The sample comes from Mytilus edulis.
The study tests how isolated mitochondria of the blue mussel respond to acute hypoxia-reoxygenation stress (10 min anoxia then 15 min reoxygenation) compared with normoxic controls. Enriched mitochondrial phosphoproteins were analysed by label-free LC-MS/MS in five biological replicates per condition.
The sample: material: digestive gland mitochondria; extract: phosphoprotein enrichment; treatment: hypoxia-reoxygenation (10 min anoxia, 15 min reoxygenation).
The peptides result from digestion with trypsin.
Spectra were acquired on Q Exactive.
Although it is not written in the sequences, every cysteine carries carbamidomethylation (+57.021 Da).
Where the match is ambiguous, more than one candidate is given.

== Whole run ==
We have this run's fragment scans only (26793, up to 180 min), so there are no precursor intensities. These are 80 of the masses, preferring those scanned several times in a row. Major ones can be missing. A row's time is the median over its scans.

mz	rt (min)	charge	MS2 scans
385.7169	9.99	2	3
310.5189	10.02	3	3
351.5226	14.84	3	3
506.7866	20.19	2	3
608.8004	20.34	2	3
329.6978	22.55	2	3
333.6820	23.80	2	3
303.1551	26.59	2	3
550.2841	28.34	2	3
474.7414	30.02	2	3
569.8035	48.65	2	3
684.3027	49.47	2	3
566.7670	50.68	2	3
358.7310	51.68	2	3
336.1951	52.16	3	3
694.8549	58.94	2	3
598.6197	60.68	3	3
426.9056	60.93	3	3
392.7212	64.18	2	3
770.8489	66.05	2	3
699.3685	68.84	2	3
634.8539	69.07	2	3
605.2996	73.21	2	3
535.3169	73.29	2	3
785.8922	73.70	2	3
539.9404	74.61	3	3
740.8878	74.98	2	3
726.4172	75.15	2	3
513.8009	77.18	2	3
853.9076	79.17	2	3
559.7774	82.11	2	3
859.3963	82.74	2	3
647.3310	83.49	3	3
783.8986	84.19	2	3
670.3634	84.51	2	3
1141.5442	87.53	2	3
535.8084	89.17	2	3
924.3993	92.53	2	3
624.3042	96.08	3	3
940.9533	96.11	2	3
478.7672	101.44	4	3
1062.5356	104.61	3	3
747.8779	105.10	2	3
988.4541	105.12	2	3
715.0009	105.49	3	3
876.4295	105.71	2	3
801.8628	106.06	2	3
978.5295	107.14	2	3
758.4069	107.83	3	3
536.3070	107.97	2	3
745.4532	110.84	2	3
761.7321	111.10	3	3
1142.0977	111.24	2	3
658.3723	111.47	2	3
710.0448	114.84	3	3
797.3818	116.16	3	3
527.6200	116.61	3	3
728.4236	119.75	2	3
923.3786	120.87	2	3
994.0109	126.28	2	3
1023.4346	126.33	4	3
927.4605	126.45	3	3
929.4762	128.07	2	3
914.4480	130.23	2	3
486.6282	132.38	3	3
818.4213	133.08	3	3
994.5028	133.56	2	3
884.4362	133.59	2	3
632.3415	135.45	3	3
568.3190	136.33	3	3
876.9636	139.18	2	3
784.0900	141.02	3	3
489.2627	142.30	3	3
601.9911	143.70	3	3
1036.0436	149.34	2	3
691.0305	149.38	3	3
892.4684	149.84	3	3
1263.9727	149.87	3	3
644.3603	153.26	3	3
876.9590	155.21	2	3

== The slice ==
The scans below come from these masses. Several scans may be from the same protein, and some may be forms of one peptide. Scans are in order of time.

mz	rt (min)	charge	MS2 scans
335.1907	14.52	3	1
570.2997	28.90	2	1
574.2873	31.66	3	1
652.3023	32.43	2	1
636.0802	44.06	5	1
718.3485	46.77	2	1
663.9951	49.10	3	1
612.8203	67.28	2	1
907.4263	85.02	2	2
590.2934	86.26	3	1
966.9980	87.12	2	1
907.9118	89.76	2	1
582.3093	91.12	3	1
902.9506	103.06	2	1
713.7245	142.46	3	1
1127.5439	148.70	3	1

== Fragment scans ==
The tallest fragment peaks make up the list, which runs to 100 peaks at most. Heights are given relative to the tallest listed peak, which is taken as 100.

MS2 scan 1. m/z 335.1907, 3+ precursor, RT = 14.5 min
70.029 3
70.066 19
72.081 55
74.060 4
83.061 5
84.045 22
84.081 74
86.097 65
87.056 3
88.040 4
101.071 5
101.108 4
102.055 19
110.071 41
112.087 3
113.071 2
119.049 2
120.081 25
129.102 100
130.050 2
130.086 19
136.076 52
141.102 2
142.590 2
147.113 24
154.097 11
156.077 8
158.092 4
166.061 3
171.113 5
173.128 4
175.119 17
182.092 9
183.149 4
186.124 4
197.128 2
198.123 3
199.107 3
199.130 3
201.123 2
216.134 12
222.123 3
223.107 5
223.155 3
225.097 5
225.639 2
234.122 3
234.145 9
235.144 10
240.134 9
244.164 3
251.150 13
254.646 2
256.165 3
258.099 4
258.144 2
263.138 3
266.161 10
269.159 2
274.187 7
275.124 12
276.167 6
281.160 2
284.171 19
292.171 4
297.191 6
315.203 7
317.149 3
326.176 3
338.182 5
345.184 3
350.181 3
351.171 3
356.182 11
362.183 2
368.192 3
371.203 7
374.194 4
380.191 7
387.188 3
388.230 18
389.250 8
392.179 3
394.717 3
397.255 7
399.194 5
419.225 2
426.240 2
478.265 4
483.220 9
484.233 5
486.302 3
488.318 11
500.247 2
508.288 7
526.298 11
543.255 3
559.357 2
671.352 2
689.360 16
Possible identities:
  SKVYELHK (confidence 0.99)
Identified fragments: 72.081 = immonium V, 74.060 = y1++, 84.045 = immonium E-H2O, 84.081 = immonium K-NH3, 86.097 = immonium L/I, 101.108 = immonium K, 102.055 = immonium E, 110.071 = immonium H, 129.102 = y1-H2O, 130.086 = y1-NH3, 136.076 = immonium Y, 142.590 = y2++, 147.113 = y1, 198.123 = b2-H2O, 199.107 = b2-NH3, 199.130 = y3++, 216.134 = b2, 254.646 = y4-H2O++, 266.161 = y2-H2O, 284.171 = y2, 297.191 = b3-H2O, 315.203 = b3, 345.184 = y5++, 362.183 = int. ELH-H2O, 380.191 = int. ELH, 392.179 = int. VYE, 394.717 = y6++, 397.255 = y3, 478.265 = b4, 508.288 = y4-H2O, 526.298 = y4, 543.255 = int. YELH, 671.352 = y5-H2O, 689.360 = y5

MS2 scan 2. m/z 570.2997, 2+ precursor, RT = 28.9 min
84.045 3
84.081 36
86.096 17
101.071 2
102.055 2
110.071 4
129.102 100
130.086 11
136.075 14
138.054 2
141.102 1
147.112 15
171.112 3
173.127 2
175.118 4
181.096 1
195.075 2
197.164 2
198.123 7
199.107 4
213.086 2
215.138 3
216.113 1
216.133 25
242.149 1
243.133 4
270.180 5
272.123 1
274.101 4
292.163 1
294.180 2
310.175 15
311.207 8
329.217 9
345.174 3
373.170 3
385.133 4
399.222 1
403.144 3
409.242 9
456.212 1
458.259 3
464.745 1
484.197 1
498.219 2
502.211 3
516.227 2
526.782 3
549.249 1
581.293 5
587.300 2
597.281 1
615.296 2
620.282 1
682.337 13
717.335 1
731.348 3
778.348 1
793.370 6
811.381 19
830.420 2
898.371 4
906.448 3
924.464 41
Possible identities:
  SKLETGDVYK (confidence 0.99)
Identified fragments: 84.045 = immonium E-H2O, 84.081 = immonium K-NH3, 86.096 = immonium L/I, 102.055 = immonium E, 129.102 = y1-H2O, 130.086 = y1-NH3, 136.075 = immonium Y, 147.112 = y1, 198.123 = b2-H2O, 199.107 = b2-NH3, 215.138 = int. LE-CO, 216.133 = b2, 243.133 = int. LE, 272.123 = int. GDV, 274.101 = int. TGD, 292.163 = y2-H2O, 310.175 = y2, 311.207 = b3-H2O, 329.217 = b3, 373.170 = int. TGDV, 403.144 = int. ETGD, 409.242 = y3, 458.259 = b4, 526.782 = y9++, 581.293 = y5, 682.337 = y6, 731.348 = b7, 793.370 = y7-H2O, 811.381 = y7, 830.420 = b8, 906.448 = y8-H2O, 924.464 = y8

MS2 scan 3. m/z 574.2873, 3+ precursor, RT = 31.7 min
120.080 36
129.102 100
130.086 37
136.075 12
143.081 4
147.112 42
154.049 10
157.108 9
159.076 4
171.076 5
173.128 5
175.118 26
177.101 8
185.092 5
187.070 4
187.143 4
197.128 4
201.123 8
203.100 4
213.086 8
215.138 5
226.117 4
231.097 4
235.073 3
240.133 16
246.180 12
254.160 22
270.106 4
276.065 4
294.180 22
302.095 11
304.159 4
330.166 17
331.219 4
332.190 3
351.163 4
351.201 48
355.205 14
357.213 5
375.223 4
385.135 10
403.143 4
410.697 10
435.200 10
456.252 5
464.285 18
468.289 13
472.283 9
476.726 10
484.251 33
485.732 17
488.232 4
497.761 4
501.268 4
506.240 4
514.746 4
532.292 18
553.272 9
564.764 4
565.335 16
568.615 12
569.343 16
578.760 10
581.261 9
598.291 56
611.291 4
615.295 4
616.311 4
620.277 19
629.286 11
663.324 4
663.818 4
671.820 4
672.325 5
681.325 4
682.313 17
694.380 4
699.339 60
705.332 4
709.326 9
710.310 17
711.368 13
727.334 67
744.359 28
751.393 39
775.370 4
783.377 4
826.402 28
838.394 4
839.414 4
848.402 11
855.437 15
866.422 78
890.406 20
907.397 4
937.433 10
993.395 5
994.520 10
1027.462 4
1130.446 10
Possible identities:
  RPTENEKDGETIGFK (confidence 0.99)
Identified fragments: 120.080 = immonium F, 129.102 = y1-H2O, 130.086 = y1-NH3, 147.112 = y1, 159.076 = int. GE-CO, 187.070 = int. GE, 187.143 = int. TI-CO, 197.128 = int. TI-H2O, 203.100 = int. TE-CO, 213.086 = int. TE-H2O, 215.138 = int. TI, 231.097 = int. TE, 254.160 = b2, 294.180 = y2, 302.095 = int. DGE, 351.201 = y3, 355.205 = b3, 403.143 = int. DGET, 456.252 = a4, 464.285 = y4, 476.726 = b8-H2O++, 484.251 = b4, 485.732 = b8++, 497.761 = y9++, 553.272 = y10-H2O++, 565.335 = y5, 568.615 = prec-NH3+++, 578.760 = b10++, 581.261 = b5-NH3, 598.291 = b5, 620.277 = b11-H2O++, 629.286 = b11++, 694.380 = y6, 699.339 = a6, 705.332 = b13-H2O++, 709.326 = b6-H2O, 710.310 = b6-NH3, 727.334 = b6, 751.393 = y7, 838.394 = b7-NH3, 848.402 = y8-H2O, 855.437 = b7, 866.422 = y8, 994.520 = y9

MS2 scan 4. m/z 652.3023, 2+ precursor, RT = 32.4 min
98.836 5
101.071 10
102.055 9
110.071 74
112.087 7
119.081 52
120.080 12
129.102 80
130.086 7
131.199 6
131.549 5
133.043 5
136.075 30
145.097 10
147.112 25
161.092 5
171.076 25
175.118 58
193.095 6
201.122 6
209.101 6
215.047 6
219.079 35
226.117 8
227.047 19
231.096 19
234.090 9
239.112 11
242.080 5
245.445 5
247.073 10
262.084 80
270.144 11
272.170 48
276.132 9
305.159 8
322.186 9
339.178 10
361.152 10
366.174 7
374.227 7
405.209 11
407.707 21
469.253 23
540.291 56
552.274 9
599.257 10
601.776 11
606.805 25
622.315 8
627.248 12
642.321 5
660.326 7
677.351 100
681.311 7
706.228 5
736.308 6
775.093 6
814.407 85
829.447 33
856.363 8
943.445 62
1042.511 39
Possible identities:
  TCVEHHAFFR (confidence 0.99)
Identified fragments: 102.055 = immonium E, 110.071 = immonium H, 112.087 = immonium R-NH3, 120.080 = immonium F, 133.043 = immonium C(cam), 175.118 = y1, 209.101 = int. HA, 234.090 = a2, 262.084 = b2, 305.159 = y2-NH3, 322.186 = y2, 339.178 = y5++, 361.152 = b3, 366.174 = int. VEH, 407.707 = y6++, 469.253 = y3, 540.291 = y4, 599.257 = a5, 601.776 = y9++, 627.248 = b5, 660.326 = y5-NH3, 677.351 = y5, 814.407 = y6, 943.445 = y7, 1042.511 = y8

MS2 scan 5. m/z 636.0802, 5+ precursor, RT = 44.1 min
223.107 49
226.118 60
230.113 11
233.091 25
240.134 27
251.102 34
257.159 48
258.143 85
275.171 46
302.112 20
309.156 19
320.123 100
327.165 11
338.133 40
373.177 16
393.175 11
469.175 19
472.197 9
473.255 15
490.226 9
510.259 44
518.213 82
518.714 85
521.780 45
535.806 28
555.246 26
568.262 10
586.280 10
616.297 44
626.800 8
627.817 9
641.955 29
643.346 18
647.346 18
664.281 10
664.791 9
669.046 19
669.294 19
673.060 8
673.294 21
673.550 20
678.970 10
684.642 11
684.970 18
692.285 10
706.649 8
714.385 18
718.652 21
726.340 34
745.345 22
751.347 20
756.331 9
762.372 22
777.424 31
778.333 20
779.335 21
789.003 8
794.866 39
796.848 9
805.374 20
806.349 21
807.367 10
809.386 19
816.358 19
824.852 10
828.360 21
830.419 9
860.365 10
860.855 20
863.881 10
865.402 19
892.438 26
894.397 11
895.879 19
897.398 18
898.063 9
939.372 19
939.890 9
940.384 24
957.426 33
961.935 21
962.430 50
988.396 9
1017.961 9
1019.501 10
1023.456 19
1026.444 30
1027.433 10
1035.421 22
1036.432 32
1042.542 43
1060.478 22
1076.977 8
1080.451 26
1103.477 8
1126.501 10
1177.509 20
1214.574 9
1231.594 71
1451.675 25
Possible identities:
  YSSMPQTNNTEGYNHGYPDEKDRTDQK picked at isotope +1 (confidence 0.90)
Identified fragments: 223.107 = a2, 233.091 = b2-H2O, 251.102 = b2, 257.159 = y2-H2O, 258.143 = y2-NH3, 275.171 = y2, 309.156 = int. PQT-H2O, 320.123 = b3-H2O, 327.165 = int. PQT, 338.133 = b3, 469.175 = b4, 510.259 = y8++, 568.262 = y14+++, 616.297 = y10++, 647.346 = y5, 684.642 = y17+++, 684.970 = y17+++ M+1, 726.340 = y12++, 745.345 = y6-NH3, 756.331 = y19+++, 762.372 = y6, 794.866 = y13++, 961.935 = y16++, 962.430 = y16++ M+1, 1019.501 = y8, 1026.444 = y17++, 1076.977 = y18++, 1214.574 = y10-NH3, 1231.594 = y10, 1451.675 = y12

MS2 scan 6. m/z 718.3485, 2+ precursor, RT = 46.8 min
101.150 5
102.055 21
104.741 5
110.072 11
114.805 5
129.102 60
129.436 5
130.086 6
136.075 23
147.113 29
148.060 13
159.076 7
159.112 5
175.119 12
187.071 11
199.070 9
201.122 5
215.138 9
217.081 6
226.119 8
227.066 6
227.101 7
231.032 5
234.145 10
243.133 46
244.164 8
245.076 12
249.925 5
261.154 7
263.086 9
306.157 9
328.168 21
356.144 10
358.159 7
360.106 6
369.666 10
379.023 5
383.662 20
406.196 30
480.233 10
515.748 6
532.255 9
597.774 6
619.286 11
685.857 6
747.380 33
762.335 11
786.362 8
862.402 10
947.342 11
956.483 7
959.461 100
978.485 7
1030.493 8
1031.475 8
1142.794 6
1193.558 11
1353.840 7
Possible identities:
  IEYAPN(+0.98)KSPEMR (confidence 0.99)
Identified fragments: 102.055 = immonium E, 136.075 = immonium Y, 175.119 = y1, 215.138 = a2, 227.101 = int. PE, 243.133 = b2, 306.157 = y2, 406.196 = b3, 480.233 = y8++, 515.748 = y9++, 532.255 = y4, 619.286 = y5, 747.380 = y6, 862.402 = y7, 959.461 = y8, 1030.493 = y9, 1193.558 = y10

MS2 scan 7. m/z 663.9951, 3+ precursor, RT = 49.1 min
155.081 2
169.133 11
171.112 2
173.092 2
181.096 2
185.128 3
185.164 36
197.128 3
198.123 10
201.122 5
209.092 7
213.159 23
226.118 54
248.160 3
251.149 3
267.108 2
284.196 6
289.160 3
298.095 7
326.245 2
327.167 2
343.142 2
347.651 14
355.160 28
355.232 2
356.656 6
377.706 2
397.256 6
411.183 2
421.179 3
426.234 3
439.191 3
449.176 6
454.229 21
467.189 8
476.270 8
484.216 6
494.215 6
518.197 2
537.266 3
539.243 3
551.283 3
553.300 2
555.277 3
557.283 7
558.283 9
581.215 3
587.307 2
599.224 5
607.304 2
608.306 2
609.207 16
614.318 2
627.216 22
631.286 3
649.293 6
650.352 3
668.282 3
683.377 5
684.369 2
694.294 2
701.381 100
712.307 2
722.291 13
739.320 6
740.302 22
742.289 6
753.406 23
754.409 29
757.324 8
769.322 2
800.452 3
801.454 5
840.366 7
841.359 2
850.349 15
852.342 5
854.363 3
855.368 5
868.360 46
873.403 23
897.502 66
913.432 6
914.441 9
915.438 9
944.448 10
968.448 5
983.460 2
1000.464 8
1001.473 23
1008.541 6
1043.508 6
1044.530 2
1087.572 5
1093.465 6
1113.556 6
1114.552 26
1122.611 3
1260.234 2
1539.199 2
Possible identities:
  EAEHCIQPQPVPQEVTK (confidence 0.99)
Identified fragments: 169.133 = int. PV-CO, 173.092 = a2, 197.128 = int. PV, 198.123 = int. QP-CO, 201.122 = int. VT, 226.118 = int. QP, 248.160 = y2, 267.108 = int. EH, 298.095 = int. HC, 355.160 = int. PQE, 411.183 = int. HCI, 439.191 = a4, 449.176 = b4-H2O, 454.229 = int. VPQE, 467.189 = b4, 476.270 = y4, 551.283 = int. PVPQE, 553.300 = y10-NH3++, 555.277 = int. PQEVT, 587.307 = y5-NH3, 599.224 = a5, 609.207 = b5-H2O, 627.216 = b5, 650.352 = int. PVPQEV, 683.377 = y6-H2O, 701.381 = y6, 712.307 = a6, 722.291 = b6-H2O, 740.302 = b6, 800.452 = y7, 840.366 = a7, 850.349 = b7-H2O, 868.360 = b7, 897.502 = y8, 913.432 = b16-H2O++, 1008.541 = y9-NH3, 1093.465 = b9, 1122.611 = y10

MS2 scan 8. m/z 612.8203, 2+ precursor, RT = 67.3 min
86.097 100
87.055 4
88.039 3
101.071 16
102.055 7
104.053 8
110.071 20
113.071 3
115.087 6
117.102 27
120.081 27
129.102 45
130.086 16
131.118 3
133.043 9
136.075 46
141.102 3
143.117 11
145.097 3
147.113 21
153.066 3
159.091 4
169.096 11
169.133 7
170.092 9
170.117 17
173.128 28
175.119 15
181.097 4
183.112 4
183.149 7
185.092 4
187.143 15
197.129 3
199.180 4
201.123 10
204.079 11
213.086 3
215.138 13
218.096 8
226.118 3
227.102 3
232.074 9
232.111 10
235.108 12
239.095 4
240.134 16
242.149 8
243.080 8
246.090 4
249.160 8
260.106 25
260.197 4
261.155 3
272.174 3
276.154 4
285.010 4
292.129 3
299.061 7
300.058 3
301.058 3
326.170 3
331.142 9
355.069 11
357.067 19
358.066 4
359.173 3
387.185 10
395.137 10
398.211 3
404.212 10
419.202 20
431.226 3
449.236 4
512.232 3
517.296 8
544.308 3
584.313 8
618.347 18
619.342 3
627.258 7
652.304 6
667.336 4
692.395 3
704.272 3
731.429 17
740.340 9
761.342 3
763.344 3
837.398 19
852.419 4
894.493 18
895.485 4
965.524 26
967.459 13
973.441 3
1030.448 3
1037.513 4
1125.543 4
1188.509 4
Possible identities:
  VCAYLTLQEK (confidence 0.99)
Identified fragments: 86.097 = immonium L/I, 101.071 = immonium Q, 102.055 = immonium E, 129.102 = y1-H2O, 130.086 = y1-NH3, 133.043 = immonium C(cam), 136.075 = immonium Y, 147.113 = y1, 232.111 = a2, 260.106 = b2, 276.154 = y2, 331.142 = b3, 387.185 = y3-NH3, 395.137 = int. CAY, 404.212 = y3, 449.236 = int. AYLT, 517.296 = y4, 618.347 = y5, 731.429 = y6, 894.493 = y7, 965.524 = y8, 1125.543 = y9

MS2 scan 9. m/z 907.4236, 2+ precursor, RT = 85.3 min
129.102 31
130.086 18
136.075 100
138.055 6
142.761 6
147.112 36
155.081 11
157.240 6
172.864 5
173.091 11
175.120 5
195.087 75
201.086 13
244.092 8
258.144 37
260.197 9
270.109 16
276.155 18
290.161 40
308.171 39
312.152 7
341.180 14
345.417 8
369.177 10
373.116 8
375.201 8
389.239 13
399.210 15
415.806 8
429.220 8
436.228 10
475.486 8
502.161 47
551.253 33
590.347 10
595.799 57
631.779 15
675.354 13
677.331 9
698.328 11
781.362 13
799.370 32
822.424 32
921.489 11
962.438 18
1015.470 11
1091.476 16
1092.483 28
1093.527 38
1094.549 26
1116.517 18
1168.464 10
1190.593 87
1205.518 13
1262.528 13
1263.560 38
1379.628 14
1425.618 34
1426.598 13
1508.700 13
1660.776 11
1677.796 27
Possible identities:
  HGIQDFTYENGYLEK (confidence 0.99)
Identified fragments: 129.102 = y1-H2O, 130.086 = y1-NH3, 136.075 = immonium Y, 147.112 = y1, 195.087 = b2, 244.092 = int. QD, 258.144 = y2-H2O, 276.155 = y2, 290.161 = b3-H2O, 308.171 = b3, 389.239 = y3, 436.228 = b4, 551.253 = b5, 631.779 = b11++, 698.328 = b6, 781.362 = b7-H2O, 799.370 = b7, 962.438 = b8, 1015.470 = y8, 1091.476 = b9, 1116.517 = y9, 1205.518 = b10, 1262.528 = b11, 1425.618 = b12

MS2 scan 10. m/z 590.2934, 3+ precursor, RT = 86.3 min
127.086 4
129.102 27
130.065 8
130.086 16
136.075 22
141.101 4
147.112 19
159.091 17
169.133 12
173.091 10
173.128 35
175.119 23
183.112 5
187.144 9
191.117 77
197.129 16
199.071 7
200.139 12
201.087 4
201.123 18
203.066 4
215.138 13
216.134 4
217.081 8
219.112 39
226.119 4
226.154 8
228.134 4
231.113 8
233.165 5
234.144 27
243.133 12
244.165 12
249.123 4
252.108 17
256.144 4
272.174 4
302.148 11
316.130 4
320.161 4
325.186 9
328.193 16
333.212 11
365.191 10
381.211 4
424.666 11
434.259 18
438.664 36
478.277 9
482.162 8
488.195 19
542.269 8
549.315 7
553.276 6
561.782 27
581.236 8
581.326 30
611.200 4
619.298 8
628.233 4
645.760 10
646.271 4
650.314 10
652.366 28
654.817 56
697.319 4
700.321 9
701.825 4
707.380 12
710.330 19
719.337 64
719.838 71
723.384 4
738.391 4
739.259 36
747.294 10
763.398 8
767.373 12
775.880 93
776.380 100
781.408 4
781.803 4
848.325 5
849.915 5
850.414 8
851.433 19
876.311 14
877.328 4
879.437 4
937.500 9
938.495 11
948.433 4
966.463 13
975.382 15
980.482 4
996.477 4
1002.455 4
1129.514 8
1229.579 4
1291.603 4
Possible identities:
  AFLEADRDGSGTLNFR (confidence 0.99)
Identified fragments: 175.119 = y1, 191.117 = a2, 219.112 = b2, 549.315 = y4, 553.276 = y10-NH3++, 561.782 = y10++, 619.298 = y11++, 654.817 = y12++, 707.380 = y6, 710.330 = y13-H2O++, 719.337 = y13++, 719.838 = y13++ M+1, 767.373 = y14-NH3++, 775.880 = y14++, 776.380 = y14++ M+1, 851.433 = y8, 966.463 = y9, 1291.603 = y12-NH3

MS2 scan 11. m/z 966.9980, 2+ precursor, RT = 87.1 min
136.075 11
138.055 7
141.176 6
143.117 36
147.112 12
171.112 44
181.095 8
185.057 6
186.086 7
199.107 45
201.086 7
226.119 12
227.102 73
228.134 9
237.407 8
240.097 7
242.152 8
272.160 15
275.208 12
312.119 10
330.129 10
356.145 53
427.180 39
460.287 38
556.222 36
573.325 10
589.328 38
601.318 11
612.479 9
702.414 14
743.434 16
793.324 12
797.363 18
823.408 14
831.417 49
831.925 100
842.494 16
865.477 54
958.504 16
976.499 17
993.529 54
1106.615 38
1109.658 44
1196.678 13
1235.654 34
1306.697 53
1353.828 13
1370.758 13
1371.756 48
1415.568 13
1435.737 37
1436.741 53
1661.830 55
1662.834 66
Possible identities:
  GLTPEEAELQYLENAKK (confidence 0.99)
Identified fragments: 136.075 = immonium Y, 143.117 = a2, 147.112 = y1, 171.112 = b2, 181.095 = int. TP-H2O, 186.086 = int. NA, 199.107 = int. TP, 201.086 = int. EA, 227.102 = int. PE, 272.160 = b3, 275.208 = y2, 312.119 = int. EEA-H2O, 330.129 = int. EEA, 356.145 = int. PEE, 427.180 = int. PEEA, 460.287 = y4, 556.222 = int. PEEAE, 589.328 = y5, 702.414 = y6, 831.417 = y14++, 865.477 = y7, 976.499 = y8-NH3, 993.529 = y8, 1106.615 = y9, 1235.654 = y10, 1306.697 = y11, 1435.737 = y12, 1436.741 = y12 M+1, 1661.830 = y14, 1662.834 = y14 M+1

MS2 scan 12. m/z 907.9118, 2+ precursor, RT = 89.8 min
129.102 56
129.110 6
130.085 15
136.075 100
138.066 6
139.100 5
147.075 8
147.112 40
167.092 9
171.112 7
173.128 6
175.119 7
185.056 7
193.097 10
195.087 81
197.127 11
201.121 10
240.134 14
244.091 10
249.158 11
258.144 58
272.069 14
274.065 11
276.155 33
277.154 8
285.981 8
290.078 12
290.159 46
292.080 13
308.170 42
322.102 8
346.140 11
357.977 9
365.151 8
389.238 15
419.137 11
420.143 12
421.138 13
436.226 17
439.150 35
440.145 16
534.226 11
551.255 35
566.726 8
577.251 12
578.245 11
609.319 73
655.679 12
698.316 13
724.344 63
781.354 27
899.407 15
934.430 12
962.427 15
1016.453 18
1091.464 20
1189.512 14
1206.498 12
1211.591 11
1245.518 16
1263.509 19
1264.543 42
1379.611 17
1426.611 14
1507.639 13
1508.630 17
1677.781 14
Against scan 9, the neutral mass is about 0.98 Da heavier. Recurring here: that scan's b4, b5, b6, b8, b9, y1, y2 and y3. Moved by the same mass: scan 9's b10 to 1206.498, b11 to 1263.509, b12 to 1426.611, y8 to 1016.453.
Possible identities:
  HGIQDFTYEN(+0.98)GYLEK (confidence 0.99)
Identified fragments: 129.102 = y1-H2O, 130.085 = y1-NH3, 136.075 = immonium Y, 147.112 = y1, 167.092 = a2, 171.112 = int. GI, 195.087 = b2, 244.091 = int. QD, 249.158 = int. YL-CO, 258.144 = y2-H2O, 276.155 = y2, 277.154 = int. YL, 290.159 = b3-H2O, 308.170 = b3, 389.238 = y3, 436.226 = b4, 534.226 = b5-NH3, 551.255 = b5, 609.319 = y5, 698.316 = b6, 724.344 = y6, 781.354 = b7-H2O, 899.407 = prec-NH3++, 934.430 = a8, 962.427 = b8, 1016.453 = y8, 1091.464 = b9, 1206.498 = b10, 1245.518 = b11-H2O, 1263.509 = b11, 1264.543 = y10, 1379.611 = y11, 1426.611 = b12, 1507.639 = y12, 1508.630 = y12 M+1, 1677.781 = y14

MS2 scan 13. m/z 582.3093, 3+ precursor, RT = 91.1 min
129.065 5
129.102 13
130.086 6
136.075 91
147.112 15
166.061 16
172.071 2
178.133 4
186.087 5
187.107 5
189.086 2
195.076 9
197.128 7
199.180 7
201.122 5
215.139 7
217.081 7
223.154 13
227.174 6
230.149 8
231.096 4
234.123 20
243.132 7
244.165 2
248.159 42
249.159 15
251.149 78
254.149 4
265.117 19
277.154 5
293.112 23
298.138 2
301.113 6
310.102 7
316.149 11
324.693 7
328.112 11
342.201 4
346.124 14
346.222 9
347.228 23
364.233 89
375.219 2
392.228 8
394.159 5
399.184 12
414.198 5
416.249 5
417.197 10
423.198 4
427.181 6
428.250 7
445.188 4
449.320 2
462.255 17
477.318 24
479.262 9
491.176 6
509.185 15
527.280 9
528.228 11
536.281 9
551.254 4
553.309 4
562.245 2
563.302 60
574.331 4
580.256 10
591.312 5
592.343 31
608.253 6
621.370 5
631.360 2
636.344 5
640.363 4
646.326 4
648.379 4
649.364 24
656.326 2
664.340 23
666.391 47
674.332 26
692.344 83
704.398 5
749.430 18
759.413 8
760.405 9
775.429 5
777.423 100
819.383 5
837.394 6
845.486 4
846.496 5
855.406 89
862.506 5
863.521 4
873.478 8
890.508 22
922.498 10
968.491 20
Possible identities:
  IHLLDGQLYETDVTK (confidence 0.99)
Identified fragments: 129.102 = y1-H2O, 130.086 = y1-NH3, 136.075 = immonium Y, 147.112 = y1, 186.087 = int. GQ, 189.086 = int. TD-CO, 199.180 = int. LL-CO, 201.122 = int. VT, 217.081 = int. TD, 223.154 = a2, 227.174 = int. LL, 230.149 = y2-H2O, 231.096 = int. ET, 248.159 = y2, 249.159 = int. LY-CO, 251.149 = b2, 265.117 = int. YE-CO, 277.154 = int. LY, 293.112 = int. YE, 298.138 = int. TDV-H2O, 301.113 = int. DGQ, 316.149 = int. TDV, 328.112 = int. ETD-H2O, 342.201 = int. LLD, 346.124 = int. ETD, 346.222 = b3-H2O, 347.228 = y3, 364.233 = b3, 394.159 = int. YET, 414.198 = int. LDGQ, 417.197 = int. TDVT, 445.188 = int. ETDV, 449.320 = a4, 462.255 = y4, 477.318 = b4, 479.262 = int. HLLD, 509.185 = int. YETD, 563.302 = y5, 574.331 = b5-H2O, 592.343 = b5, 621.370 = a6, 631.360 = b6-H2O, 649.364 = b6, 674.332 = y6-H2O, 692.344 = y6, 749.430 = a7, 759.413 = b7-H2O, 777.423 = b7, 837.394 = y7-H2O, 855.406 = y7, 862.506 = a8, 873.478 = b8-NH3, 890.508 = b8, 968.491 = y8

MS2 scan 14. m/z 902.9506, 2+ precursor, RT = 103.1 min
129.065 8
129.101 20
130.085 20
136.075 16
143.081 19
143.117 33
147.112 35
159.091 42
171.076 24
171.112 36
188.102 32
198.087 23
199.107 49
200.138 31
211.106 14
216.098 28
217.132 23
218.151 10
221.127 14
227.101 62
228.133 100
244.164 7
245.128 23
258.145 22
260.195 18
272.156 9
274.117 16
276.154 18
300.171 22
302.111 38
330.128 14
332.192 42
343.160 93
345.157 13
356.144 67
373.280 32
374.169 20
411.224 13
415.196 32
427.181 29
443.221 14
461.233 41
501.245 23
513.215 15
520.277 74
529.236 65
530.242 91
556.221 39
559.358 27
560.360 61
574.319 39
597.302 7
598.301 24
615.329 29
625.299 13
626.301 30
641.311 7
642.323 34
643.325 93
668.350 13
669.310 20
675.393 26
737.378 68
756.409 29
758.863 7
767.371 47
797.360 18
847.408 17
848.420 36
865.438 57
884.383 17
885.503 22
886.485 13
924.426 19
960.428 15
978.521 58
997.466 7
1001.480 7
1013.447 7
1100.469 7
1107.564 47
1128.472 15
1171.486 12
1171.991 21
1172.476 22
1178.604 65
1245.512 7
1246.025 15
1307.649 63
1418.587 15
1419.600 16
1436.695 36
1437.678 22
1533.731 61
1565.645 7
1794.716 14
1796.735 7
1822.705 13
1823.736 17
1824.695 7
Relative to scan 11, this peptide measures about 128.09 Da lighter. The peaks in common include that scan's b2, b3 and y1. Moved by the same mass: that scan's y4 to 332.192 (y3 here), y5 to 461.233 (y4 here), y6 to 574.319 (y5 here), y7 to 737.378 (y6 here), y8 to 865.438 (y7 here).
Possible identities:
  GLTPEEAELQYLENAK (confidence 0.99)
Identified fragments: 129.101 = y1-H2O, 130.085 = y1-NH3, 136.075 = immonium Y, 143.117 = a2, 147.112 = y1, 171.112 = b2, 200.138 = y2-H2O, 218.151 = y2, 244.164 = a3, 272.156 = b3, 330.128 = int. EEA, 332.192 = y3, 356.144 = int. PEE, 427.181 = int. PEEA, 443.221 = y4-H2O, 461.233 = y4, 556.221 = int. PEEAE, 574.319 = y5, 669.310 = int. PEEAEL, 737.378 = y6, 758.863 = y13-NH3++, 767.371 = y13++, 848.420 = y7-NH3, 865.438 = y7, 978.521 = y8, 1107.564 = y9, 1178.604 = y10, 1307.649 = y11, 1436.695 = y12, 1533.731 = y13

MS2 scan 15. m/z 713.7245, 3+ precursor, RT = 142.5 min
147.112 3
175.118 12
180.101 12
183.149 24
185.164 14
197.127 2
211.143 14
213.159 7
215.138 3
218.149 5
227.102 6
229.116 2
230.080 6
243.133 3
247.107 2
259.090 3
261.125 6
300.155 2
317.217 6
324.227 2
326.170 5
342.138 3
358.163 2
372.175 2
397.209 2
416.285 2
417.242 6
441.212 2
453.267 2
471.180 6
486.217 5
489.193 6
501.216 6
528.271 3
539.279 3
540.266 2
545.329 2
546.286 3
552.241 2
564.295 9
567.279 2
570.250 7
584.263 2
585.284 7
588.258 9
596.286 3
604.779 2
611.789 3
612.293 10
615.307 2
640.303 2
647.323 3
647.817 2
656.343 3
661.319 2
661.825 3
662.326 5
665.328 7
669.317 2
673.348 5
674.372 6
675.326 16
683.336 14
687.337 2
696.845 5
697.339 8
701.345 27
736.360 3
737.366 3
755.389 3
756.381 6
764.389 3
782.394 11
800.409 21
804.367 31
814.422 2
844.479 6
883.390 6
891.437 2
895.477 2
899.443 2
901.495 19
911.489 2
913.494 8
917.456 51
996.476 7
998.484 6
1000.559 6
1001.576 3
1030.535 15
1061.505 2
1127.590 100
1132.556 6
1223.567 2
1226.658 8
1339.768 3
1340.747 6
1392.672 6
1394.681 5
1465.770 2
Possible identities:
  LVSGSGAEVLVPILEEEIER (confidence 0.99)
Identified fragments: 175.118 = y1, 183.149 = int. PI-CO, 185.164 = a2, 197.127 = int. VP, 211.143 = int. PI, 213.159 = b2, 215.138 = int. LE-CO, 229.116 = int. EV, 243.133 = int. LE, 259.090 = int. EE, 300.155 = int. AEV, 324.227 = int. PIL, 372.175 = int. LEE, 417.242 = y3, 453.267 = int. PILE, 501.216 = int. LEEE, 528.271 = y4-H2O, 546.286 = y4, 564.295 = y9++, 673.348 = a8, 675.326 = y5, 683.336 = b8-H2O, 701.345 = b8, 782.394 = b9-H2O, 800.409 = b9, 804.367 = y6, 895.477 = b10-H2O, 899.443 = y7-H2O, 911.489 = y17-H2O++, 913.494 = b10, 917.456 = y7, 1030.535 = y8, 1127.590 = y9, 1226.658 = y10
Probably co-isolated: IM(+15.99)AGELDHLPEVAFYM(+15.99)VGGIEEVVAK/4 at m/z 713.11, with 147.112 = y1, 218.149 = y2, 261.125 = b2, 317.217 = y3, 416.285 = y4, 545.329 = y5, 674.372 = y6, 883.390 = b8, 901.495 = y9, 996.476 = b9, 1000.559 = y10, 1392.672 = b13

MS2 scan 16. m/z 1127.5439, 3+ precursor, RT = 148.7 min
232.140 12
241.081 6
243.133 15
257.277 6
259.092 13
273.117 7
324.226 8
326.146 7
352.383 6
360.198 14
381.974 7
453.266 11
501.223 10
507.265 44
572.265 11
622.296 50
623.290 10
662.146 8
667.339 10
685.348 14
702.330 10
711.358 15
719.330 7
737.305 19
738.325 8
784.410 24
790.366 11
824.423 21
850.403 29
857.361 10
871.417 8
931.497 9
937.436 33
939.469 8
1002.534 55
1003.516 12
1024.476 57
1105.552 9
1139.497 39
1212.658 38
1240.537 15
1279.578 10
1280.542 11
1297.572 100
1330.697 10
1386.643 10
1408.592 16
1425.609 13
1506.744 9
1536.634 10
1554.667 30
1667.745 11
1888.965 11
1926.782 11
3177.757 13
Possible identities:
  LVAGSGAEVFAPILEEEIEQGTDSSLDDFQGR picked at isotope +1 (confidence 0.99)
Identified fragments: 232.140 = y2, 241.081 = int. EE-H2O, 243.133 = int. LE, 259.092 = int. EE, 273.117 = int. AGSG, 324.226 = int. PIL, 360.198 = y3, 453.266 = int. PILE, 507.265 = y4, 622.296 = y5, 667.339 = b8-H2O, 685.348 = b8, 711.358 = int. PILEEE, 784.410 = b9, 850.403 = y7, 931.497 = b10, 937.436 = y8, 1002.534 = b11, 1024.476 = y9, 1139.497 = y10, 1212.658 = b13, 1240.537 = y11, 1280.542 = y12-NH3, 1297.572 = y12, 1408.592 = y13-NH3, 1425.609 = y13, 1536.634 = y14-H2O, 1554.667 = y14, 1667.745 = y15

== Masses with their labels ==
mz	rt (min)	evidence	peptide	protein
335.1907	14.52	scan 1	SKVYELHK	Protein 4.1 homolog,Cytoskeletal protein 4.1,Band 4.1-like protein 1,Band 4.1-like protein 2,Protein 4.1,Band 4.1-like protein 3 (A0A8S3SC82)
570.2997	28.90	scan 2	SKLETGDVYK	SWAP70 (A0A8S3U3N0)
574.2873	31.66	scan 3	RPTENEKDGETIGFK	Protein 4.1 homolog,Cytoskeletal protein 4.1,Band 4.1-like protein 1,Band 4.1-like protein 2,Protein 4.1,Band 4.1-like protein 3 (A0A8S3SC82)
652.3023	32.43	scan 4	TCVEHHAFFR	Protein 4.1 homolog,Cytoskeletal protein 4.1,Band 4.1-like protein 1,Band 4.1-like protein 2,Protein 4.1,Band 4.1-like protein 3 (A0A8S3SC82)
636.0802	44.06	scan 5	YSSMPQTNNTEGYNHGYPDEKDRTDQK picked at isotope +1	Protein 4.1 homolog,Cytoskeletal protein 4.1,Band 4.1-like protein 1,Band 4.1-like protein 2,Protein 4.1,Band 4.1-like protein 3 (A0A8S3SC82)
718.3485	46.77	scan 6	IEYAPN(+0.98)KSPEMR	Protein 4.1 homolog,Cytoskeletal protein 4.1,Band 4.1-like protein 1,Band 4.1-like protein 2,Protein 4.1,Band 4.1-like protein 3 (A0A8S3SC82)
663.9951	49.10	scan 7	EAEHCIQPQPVPQEVTK	Protein 4.1 homolog,Cytoskeletal protein 4.1,Band 4.1-like protein 1,Band 4.1-like protein 2,Protein 4.1,Band 4.1-like protein 3 (A0A8S3SC82)
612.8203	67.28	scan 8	VCAYLTLQEK	Protein 4.1 homolog,Cytoskeletal protein 4.1,Band 4.1-like protein 1,Band 4.1-like protein 2,Protein 4.1,Band 4.1-like protein 3 (A0A8S3SC82)
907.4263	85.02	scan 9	HGIQDFTYENGYLEK	SWAP70 (A0A8S3U3N0)
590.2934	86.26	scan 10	AFLEADRDGSGTLNFR	SWAP70 (A0A8S3U3N0)
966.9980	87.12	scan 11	GLTPEEAELQYLENAKK	Protein 4.1 homolog,Cytoskeletal protein 4.1,Band 4.1-like protein 1,Band 4.1-like protein 2,Protein 4.1,Band 4.1-like protein 3 (A0A8S3SC82)
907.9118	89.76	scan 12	HGIQDFTYEN(+0.98)GYLEK	SWAP70 (A0A8S3U3N0)
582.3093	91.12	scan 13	IHLLDGQLYETDVTK	Protein 4.1 homolog,Cytoskeletal protein 4.1,Band 4.1-like protein 1,Band 4.1-like protein 2,Protein 4.1,Band 4.1-like protein 3 (A0A8S3SC82)
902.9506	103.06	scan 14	GLTPEEAELQYLENAK	Protein 4.1 homolog,Cytoskeletal protein 4.1,Band 4.1-like protein 1,Band 4.1-like protein 2,Protein 4.1,Band 4.1-like protein 3 (A0A8S3SC82)
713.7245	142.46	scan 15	LVSGSGAEVLVPILEEEIER	a variant or close relative of SWAP70 (A0A8S3U3N0)
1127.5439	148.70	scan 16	LVAGSGAEVFAPILEEEIEQGTDSSLDDFQGR picked at isotope +1	SWAP70 (A0A8S3U3N0)

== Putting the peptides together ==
- Scans 1, 3, 4, 5, 6, 7, 8, 11, 13 and 14: 10 peptides of Protein 4.1 homolog,Cytoskeletal protein 4.1,Band 4.1-like protein 1,Band 4.1-like protein 2,Protein 4.1,Band 4.1-like protein 3 (MEDL_32026, A0A8S3SC82). These scans cover residues 89-105, 222-236, 247-256, 365-384, 388-404, 460-474, 487-496 and 545-571 of its 1837 residues.
- Scans 2, 9, 10, 12, 15 and 16: 5 peptides of SWAP70 (MEDL_50662, A0A8S3U3N0) or of its close relatives.